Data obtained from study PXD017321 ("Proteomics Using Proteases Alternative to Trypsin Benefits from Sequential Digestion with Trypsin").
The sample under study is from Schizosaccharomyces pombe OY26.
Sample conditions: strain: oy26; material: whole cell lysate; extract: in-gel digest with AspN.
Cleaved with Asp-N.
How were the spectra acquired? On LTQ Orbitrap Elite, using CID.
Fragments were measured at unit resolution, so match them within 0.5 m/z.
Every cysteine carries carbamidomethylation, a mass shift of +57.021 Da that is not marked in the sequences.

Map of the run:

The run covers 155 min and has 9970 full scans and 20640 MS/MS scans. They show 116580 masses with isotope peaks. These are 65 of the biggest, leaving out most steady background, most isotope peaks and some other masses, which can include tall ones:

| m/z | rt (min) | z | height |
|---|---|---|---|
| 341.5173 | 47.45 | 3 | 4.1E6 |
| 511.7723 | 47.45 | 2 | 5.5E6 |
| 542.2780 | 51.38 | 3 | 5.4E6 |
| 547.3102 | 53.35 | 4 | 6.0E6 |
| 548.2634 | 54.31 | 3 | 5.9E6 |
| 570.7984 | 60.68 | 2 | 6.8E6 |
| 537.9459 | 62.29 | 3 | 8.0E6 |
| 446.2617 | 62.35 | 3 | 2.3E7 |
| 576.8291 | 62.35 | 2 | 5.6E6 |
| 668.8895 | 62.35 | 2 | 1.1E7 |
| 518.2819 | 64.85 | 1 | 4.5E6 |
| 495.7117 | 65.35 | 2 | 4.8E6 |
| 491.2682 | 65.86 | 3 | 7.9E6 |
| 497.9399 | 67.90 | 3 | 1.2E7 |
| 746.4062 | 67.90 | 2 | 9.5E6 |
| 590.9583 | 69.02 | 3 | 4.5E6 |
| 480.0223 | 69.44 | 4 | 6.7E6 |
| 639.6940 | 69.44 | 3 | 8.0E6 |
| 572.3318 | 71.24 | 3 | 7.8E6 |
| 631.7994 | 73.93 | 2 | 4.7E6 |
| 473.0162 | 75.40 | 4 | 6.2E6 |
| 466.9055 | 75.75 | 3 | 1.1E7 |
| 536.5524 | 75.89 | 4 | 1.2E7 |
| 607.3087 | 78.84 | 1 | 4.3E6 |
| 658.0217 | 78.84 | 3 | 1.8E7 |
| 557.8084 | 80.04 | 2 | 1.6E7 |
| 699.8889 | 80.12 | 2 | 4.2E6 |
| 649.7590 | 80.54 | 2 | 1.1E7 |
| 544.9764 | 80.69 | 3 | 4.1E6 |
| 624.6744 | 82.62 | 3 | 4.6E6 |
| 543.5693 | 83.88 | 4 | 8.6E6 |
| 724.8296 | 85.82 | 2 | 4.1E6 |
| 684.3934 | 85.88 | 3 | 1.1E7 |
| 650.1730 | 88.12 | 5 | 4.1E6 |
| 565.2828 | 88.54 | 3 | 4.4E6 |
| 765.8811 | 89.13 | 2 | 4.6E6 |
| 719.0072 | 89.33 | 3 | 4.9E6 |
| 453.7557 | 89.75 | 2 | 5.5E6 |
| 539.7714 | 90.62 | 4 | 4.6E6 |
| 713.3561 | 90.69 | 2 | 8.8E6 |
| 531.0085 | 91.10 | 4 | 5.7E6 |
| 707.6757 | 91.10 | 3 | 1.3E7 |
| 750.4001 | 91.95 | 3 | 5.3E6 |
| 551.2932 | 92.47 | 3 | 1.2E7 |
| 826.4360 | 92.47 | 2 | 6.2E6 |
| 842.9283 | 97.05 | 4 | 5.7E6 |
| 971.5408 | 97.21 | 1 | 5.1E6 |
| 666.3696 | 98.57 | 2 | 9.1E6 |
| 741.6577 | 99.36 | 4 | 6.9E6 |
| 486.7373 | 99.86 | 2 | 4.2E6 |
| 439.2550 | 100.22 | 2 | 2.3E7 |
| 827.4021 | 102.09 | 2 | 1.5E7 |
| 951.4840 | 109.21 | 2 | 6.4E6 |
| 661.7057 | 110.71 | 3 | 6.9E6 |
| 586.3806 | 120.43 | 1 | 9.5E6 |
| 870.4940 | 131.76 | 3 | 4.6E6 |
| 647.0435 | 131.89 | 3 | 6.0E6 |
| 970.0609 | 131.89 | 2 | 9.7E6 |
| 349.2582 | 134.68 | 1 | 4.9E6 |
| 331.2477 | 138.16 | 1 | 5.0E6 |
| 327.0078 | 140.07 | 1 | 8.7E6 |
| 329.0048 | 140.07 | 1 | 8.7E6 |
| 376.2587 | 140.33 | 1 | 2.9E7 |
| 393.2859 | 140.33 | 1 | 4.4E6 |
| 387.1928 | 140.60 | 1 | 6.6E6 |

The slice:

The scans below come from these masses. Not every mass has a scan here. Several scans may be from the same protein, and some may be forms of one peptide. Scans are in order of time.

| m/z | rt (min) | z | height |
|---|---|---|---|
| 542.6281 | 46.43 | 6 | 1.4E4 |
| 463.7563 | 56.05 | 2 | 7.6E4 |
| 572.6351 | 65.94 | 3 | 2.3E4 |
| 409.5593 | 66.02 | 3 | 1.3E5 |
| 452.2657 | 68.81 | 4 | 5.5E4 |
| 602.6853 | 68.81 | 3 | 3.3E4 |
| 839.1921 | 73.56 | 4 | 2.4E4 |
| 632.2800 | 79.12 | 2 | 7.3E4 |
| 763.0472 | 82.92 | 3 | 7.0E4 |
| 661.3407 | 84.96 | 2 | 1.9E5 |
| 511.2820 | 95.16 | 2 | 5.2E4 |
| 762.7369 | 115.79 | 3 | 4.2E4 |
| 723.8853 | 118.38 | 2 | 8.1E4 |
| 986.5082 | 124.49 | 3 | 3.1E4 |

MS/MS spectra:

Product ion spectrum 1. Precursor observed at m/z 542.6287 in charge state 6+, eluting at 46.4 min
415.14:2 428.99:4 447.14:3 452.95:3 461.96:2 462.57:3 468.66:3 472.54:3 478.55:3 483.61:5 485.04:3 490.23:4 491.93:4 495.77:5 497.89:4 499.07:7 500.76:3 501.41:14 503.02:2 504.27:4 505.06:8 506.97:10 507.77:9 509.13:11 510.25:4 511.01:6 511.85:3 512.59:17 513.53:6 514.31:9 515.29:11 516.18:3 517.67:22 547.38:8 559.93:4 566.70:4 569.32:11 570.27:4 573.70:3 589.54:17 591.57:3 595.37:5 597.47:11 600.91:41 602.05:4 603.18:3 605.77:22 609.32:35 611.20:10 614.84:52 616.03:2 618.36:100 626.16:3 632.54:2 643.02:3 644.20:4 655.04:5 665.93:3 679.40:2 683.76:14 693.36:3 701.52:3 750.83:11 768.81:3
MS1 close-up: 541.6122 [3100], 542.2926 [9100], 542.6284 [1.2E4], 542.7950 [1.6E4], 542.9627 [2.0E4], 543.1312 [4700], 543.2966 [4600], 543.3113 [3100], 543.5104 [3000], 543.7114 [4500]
Fragment ions: no ion series assigned
Interpretation: not identified

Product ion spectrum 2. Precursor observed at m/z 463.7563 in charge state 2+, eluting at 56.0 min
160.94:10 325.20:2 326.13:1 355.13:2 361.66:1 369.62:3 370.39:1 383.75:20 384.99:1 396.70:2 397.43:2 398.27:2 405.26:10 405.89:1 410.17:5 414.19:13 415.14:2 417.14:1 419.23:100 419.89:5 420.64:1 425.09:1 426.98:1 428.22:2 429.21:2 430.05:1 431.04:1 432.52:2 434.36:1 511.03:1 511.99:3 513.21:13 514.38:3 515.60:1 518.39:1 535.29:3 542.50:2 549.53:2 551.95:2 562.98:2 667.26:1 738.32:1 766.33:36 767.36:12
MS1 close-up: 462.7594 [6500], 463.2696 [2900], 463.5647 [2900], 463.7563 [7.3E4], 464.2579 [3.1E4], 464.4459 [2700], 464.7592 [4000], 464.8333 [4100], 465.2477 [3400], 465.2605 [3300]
Fragment ions: 160.94: y2 | 414.19: y5 | 513.21: b5 | 766.33: b8 | 383.75: b8^2 | 419.23: b9^2 | 410.17: b9-H2O^2 | 415.14: y5 isotope | 514.38: b5 isotope | 767.36: b8 isotope
Interpretation: DIRGAPGVAA (99%)

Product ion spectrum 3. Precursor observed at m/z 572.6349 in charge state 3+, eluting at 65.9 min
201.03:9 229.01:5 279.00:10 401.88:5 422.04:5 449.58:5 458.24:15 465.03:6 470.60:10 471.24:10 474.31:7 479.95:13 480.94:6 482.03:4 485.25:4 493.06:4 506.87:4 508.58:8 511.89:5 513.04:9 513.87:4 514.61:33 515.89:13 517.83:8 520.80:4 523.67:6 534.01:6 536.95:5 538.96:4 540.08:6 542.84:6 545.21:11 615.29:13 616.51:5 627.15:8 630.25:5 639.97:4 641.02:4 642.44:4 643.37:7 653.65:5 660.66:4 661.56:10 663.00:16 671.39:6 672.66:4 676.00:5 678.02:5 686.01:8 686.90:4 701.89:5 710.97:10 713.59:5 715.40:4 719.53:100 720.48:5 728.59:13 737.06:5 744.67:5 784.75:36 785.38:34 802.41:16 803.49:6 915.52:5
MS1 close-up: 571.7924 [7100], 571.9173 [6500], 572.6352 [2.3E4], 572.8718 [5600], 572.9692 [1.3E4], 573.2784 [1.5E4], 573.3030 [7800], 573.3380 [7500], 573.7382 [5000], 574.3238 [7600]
Fragment ions: 279.00: y2 | 470.60: y8^2 | 229.01: b2 | 627.15: b11^2 | 663.00: b12^2 | 719.53: b13^2 | 784.75: b14^2 | 686.01: y12-H2O^2 | 201.03: a2 | 479.95: b9-H2O^2 or b13^3
Interpretation: DLVRHVGKAYNALME (95%)

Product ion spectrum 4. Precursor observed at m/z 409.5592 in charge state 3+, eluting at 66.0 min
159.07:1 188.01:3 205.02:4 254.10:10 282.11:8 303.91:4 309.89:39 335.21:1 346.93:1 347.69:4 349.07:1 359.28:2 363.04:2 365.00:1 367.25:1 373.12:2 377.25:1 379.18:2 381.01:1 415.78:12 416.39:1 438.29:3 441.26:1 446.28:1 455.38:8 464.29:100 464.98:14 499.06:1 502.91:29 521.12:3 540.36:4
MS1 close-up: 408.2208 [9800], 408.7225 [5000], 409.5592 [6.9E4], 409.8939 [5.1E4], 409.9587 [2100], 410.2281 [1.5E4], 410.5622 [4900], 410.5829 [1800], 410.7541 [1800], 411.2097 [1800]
Fragment ions: 464.29: y4 | 521.12: y5 | 303.91: b5^2
Interpretation: AIYKMVGSMVK (35%); else DALIHRIQFGG (30%); else anything else (35%)
The fragments do not clearly separate these candidates.

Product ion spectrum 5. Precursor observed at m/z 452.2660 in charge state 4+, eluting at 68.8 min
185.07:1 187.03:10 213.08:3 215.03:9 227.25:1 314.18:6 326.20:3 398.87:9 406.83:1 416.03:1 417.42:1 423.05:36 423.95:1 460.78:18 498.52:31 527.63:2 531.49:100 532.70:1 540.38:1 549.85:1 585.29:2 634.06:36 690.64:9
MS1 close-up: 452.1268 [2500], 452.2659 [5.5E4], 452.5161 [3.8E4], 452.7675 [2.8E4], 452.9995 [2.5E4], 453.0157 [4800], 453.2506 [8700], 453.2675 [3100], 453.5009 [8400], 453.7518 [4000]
Fragment ions: 634.06: y12^2 | 423.05: y12^3 | 690.64: y13^2 | 460.78: y13^3 | 498.52: y14^3 | 531.49: y15^3 | 215.03: b2 | 314.18: b3 | 187.03: a2
Interpretation: DVVIIPAGVPRKPGMTR (99%)

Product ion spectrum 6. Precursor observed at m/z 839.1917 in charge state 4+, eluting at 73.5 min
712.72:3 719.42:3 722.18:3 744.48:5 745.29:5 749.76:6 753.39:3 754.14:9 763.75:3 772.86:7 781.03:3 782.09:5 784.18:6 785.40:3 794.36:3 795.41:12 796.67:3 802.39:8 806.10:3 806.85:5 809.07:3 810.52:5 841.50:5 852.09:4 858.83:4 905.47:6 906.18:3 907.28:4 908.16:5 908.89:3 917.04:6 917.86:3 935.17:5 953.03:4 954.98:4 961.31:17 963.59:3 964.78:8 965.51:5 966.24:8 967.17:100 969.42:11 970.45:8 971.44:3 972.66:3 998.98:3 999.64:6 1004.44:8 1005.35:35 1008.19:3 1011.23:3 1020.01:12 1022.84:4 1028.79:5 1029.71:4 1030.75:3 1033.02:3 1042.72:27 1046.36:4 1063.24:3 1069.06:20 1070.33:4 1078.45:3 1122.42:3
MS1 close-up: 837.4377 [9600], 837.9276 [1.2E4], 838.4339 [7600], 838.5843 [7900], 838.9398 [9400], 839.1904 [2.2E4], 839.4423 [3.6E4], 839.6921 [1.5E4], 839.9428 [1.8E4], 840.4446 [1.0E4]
Fragment ions: no ion series assigned
Interpretation: no peptide assigned

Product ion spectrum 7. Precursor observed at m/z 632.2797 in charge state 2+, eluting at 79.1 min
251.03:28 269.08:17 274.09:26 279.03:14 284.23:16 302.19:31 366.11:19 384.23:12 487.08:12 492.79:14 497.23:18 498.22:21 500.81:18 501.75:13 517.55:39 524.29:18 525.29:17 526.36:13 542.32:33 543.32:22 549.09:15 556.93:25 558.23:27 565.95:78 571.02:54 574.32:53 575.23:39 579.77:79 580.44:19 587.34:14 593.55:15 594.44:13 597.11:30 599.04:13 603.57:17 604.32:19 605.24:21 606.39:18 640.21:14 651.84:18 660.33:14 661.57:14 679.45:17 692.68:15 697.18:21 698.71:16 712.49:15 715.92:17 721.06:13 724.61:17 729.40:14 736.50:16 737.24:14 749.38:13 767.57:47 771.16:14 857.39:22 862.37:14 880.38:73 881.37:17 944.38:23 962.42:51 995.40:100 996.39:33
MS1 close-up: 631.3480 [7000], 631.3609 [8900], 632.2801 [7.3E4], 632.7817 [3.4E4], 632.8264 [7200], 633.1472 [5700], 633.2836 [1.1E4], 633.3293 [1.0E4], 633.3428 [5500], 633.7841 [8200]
Fragment ions: 269.08: y2 | 384.23: y3 | 497.23: y4 | 660.33: y5 | 962.42: y8 | 302.19: b2 | 604.32: b5 | 767.57: b6 | 880.38: b7 | 995.40: b8 | 579.77: b9^2 | 366.11: y3-H2O | 284.23: b2-H2O | 587.34: b5-NH3 | 749.38: b6-H2O | 862.37: b7-H2O | 274.09: a2 | 881.37: b7 isotope | 996.39: b8 isotope
Interpretation: DWSKSYIDYS (99%)

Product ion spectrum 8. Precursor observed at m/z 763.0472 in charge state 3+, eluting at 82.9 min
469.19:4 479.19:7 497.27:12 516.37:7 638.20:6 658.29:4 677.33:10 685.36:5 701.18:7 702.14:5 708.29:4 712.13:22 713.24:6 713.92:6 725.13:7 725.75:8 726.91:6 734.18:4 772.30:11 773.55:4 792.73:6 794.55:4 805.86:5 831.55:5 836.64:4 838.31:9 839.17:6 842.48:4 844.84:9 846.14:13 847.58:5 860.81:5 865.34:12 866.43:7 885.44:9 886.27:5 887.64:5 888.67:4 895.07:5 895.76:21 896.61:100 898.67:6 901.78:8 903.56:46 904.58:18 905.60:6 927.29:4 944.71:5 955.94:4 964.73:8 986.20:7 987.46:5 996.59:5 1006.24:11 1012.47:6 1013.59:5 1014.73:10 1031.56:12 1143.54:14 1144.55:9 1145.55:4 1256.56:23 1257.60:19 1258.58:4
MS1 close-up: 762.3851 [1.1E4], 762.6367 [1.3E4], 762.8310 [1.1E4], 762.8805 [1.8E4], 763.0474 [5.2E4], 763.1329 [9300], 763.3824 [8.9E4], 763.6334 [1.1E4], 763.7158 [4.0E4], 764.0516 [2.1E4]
Fragment ions: 677.33: y7 | 903.56: y9 | 1031.56: y10 | 516.37: y10^2 | 712.13: y13^2 | 895.76: y17^2 | 964.73: y18^2 | 497.27: b4 | 865.34: b8 | 1012.47: b9 | 1143.54: b10 | 1256.56: b11 | 805.86: b14^2 | 1014.73: b19^2 | 885.44: y9-H2O | 479.19: b4-H2O | 866.43: b8 isotope | 886.27: y9-H2O isotope | 904.58: y9 isotope | 1257.60: b11 isotope
Interpretation: [+42.0106]-TDTHPGVDFMIKPEATSASKI (99%)

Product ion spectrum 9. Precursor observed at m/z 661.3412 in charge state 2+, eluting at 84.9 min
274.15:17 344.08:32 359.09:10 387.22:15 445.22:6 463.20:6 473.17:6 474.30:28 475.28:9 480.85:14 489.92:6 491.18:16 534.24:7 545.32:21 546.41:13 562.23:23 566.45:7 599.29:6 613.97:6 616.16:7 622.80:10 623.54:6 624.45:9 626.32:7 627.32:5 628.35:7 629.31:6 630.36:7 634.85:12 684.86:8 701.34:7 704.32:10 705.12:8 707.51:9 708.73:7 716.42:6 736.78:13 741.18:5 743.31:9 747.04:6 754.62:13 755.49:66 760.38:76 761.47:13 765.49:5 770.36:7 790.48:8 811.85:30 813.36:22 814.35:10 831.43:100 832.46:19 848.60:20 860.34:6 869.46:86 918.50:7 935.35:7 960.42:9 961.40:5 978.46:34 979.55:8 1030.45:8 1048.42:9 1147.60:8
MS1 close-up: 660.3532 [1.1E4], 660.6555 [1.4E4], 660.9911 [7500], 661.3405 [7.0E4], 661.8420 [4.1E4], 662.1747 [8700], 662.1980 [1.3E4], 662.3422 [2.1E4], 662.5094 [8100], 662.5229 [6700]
Fragment ions: 274.15: y2 | 387.22: y3 | 474.30: y4 | 545.32: y5 | 760.38: y7 | 831.43: y8 | 978.46: y9 | 489.92: y9^2 | 344.08: b3 | 491.18: b4 | 562.23: b5 | 935.35: b9 | 1048.42: b10 | 1147.60: b11 | 480.85: y9-H2O^2 | 473.17: b4-H2O | 1030.45: b10-H2O | 463.20: a4 | 534.24: a5 | 475.28: y4 isotope | 761.47: y7 isotope | 832.46: y8 isotope | 979.55: y9 isotope
Interpretation: DDLFATNASIVR (99%)

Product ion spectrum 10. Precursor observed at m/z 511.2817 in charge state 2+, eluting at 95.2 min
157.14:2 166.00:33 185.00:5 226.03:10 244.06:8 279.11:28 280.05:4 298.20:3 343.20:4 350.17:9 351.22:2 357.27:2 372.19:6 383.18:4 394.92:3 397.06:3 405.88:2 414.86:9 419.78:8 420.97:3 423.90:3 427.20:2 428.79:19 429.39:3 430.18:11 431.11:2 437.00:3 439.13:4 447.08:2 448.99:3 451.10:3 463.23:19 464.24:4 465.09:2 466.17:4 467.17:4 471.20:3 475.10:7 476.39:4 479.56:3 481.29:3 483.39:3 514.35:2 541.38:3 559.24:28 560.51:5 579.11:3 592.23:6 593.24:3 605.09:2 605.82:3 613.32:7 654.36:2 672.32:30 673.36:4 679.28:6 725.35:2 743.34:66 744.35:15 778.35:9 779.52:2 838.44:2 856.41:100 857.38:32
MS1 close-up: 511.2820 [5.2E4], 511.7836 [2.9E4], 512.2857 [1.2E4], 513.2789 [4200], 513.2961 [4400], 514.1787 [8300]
Fragment ions: 166.00: y1 | 279.11: y2 | 350.17: y3 | 463.23: y4 | 592.23: y5 | 679.28: y6 | 778.35: y7 | 244.06: b2 | 343.20: b3 | 430.18: b4 | 559.24: b5 | 672.32: b6 | 743.34: b7 | 856.41: b8 | 428.79: b8^2 | 226.03: b2-H2O | 654.36: b6-H2O | 725.35: b7-H2O | 838.44: b8-H2O | 351.22: y3 isotope | 431.11: b4 isotope | 464.24: y4 isotope | 593.24: y5 isotope | 673.36: b6 isotope | 744.35: b7 isotope | 779.52: y7 isotope | 857.38: b8 isotope
Interpretation: DKVSELALF (99%)

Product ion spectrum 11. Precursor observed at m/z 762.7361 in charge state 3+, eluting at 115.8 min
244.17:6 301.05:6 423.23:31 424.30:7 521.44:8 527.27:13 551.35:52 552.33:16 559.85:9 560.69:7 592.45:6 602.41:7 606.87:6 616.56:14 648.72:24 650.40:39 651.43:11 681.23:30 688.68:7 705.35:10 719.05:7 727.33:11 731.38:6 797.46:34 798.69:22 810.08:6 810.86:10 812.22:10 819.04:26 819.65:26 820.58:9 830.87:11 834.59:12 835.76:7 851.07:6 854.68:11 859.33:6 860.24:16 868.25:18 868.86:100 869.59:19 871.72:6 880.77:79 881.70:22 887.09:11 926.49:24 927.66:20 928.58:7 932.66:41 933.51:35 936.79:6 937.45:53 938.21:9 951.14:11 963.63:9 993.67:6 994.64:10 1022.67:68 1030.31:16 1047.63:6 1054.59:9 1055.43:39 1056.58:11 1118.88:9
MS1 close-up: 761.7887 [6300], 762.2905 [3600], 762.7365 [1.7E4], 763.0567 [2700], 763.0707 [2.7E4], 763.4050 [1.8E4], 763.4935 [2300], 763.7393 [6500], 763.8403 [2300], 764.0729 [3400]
Fragment ions: 423.23: y3 | 551.35: y4 | 650.40: y5 | 797.46: y6 | 926.49: y7 | 1055.43: y8 | 880.77: y15^2 | 937.45: y16^2 | 993.67: y17^2 | 244.17: b2 | 301.05: b3 | 527.27: b5 | 1047.63: b10 | 559.85: b11^2 | 616.56: b12^2 | 681.23: b13^2 | 819.04: b15^2 | 868.86: b16^2 | 932.66: b17^2 | 1054.59: b19^2 | 810.08: b15-H2O^2 | 424.30: y3 isotope | 552.33: y4 isotope | 651.43: y5 isotope | 1056.58: y8 isotope
Interpretation: DQGLLPRGPIALEEFVKPFC (99%)

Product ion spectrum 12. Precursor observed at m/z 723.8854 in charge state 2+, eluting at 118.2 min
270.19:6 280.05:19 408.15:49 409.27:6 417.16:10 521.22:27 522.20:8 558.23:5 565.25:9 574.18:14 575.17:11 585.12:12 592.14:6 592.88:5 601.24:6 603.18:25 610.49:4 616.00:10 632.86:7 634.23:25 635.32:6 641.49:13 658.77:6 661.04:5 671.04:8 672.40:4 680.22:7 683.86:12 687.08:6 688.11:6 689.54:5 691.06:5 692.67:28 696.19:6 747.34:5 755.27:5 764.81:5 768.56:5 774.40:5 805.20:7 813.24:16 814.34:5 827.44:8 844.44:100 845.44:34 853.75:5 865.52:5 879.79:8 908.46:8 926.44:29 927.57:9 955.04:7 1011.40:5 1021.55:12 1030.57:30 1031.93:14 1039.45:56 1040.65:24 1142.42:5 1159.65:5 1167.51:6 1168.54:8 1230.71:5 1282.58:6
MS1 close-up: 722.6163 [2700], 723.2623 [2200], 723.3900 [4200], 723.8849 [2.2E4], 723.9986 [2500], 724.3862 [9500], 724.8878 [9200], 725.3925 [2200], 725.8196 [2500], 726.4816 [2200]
Fragment ions: 280.05: y2 | 408.15: y3 | 521.22: y4 | 634.23: y5 | 747.34: y6 | 844.44: y7 | 1030.57: y8 | 1159.65: y9 | 1230.71: y10 | 616.00: y10^2 | 417.16: b4 | 603.18: b5 | 813.24: b7 | 926.44: b8 | 1039.45: b9 | 1167.51: b10 | 641.49: b11^2 | 827.44: y7-NH3 | 585.12: b5-H2O | 908.46: b8-H2O | 1021.55: b9-H2O | 409.27: y3 isotope | 522.20: y4 isotope | 635.32: y5 isotope | 814.34: b7 isotope | 845.44: y7 isotope | 927.57: b8 isotope | 1040.65: b9 isotope
Interpretation: DTAEWPLLLKNF (99%)

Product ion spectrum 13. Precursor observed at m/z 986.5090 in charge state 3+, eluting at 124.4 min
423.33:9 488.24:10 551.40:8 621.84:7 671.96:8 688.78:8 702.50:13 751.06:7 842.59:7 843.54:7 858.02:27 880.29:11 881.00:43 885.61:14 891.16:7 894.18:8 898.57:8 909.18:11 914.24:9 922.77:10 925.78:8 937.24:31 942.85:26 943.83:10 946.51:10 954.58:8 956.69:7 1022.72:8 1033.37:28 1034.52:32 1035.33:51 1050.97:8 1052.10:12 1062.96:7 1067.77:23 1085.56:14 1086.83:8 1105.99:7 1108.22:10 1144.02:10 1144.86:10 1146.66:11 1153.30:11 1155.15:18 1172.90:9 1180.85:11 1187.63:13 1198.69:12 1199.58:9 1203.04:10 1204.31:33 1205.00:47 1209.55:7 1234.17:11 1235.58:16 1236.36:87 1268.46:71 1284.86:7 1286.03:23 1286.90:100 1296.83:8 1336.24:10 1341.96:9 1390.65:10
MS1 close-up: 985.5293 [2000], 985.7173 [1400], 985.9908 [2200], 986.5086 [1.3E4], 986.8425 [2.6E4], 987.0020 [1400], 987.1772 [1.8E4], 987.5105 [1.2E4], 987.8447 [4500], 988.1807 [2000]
Against scan 11, this peptide measures about 671.32 Da heavier. Recurring here: that scan's y3, y4, y15^2 and y16^2. Shifted by that mass, divided by the ion's charge: scan 11's b5 to 1198.69 (b12 here), b16^2 to 1204.31 (b23^2 here), b17^2 to 1268.46 (b24^2 here), b19^2 to 1390.65 (b26^2 here).
Fragment ions: 423.33: y3 | 551.40: y4 | 880.29: y15^2 | 937.24: y16^2 | 1144.02: y20^2 | 1235.58: y22^2 | 1286.03: y23^2 | 858.02: y23^3 | 891.16: y24^3 | 488.24: b5 | 1085.56: b11 | 1198.69: b12 | 1204.31: b23^2 | 1268.46: b24^2 | 1390.65: b26^2 | 954.58: b10-H2O | 1199.58: b12 isotope
Interpretation: [+42.0106]-SSAVTPSDQGLLPRGPIALEEFVKPFC (90%)

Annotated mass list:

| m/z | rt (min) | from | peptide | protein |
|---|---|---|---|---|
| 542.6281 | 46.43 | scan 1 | unassigned | - |
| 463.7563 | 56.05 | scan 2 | DIRGAPGVAA | MDH1 |
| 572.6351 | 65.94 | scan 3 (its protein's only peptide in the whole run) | DLVRHVGKAYNALME | SPCC61.03 (rests on one peptide) |
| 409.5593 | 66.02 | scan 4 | AIYKMVGSMVK (only a guess) | - |
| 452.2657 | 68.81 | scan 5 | DVVIIPAGVPRKPGMTR | MDH1 |
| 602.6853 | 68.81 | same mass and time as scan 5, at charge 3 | DVVIIPAGVPRKPGMTR | MDH1 |
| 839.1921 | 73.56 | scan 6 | unassigned | - |
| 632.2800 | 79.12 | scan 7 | DWSKSYIDYS | cbf5 |
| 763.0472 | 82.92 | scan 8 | [+42.0106]-TDTHPGVDFMIKPEATSASKI | cbf5 |
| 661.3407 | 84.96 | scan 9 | DDLFATNASIVR | MDH1 |
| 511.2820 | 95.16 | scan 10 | DKVSELALF | MDH1 |
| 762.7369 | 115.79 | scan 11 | DQGLLPRGPIALEEFVKPFC | SPAC17A2.02c |
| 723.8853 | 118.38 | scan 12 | DTAEWPLLLKNF | cbf5 |
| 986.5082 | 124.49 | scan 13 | [+42.0106]-SSAVTPSDQGLLPRGPIALEEFVKPFC | SPAC17A2.02c |

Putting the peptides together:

- Scans 2, 5, 9 and 10: 4 peptides of Malate dehydrogenase, mitochondrial (MDH1, Q9Y7R8). These scans cover residues 52-70 and 99-127 of its 341 residues.
- Scans 7, 8 and 12: 3 peptides of H/ACA ribonucleoprotein complex subunit cbf5 (cbf5, O14007). These scans cover residues 2-34 and 386-395 of its 474 residues.
- Scans 11 and 13: 2 peptides of Uncharacterized TLC domain-containing protein C17A2.02c (SPAC17A2.02c, O13752). These scans cover residues 2-28 of its 290 residues.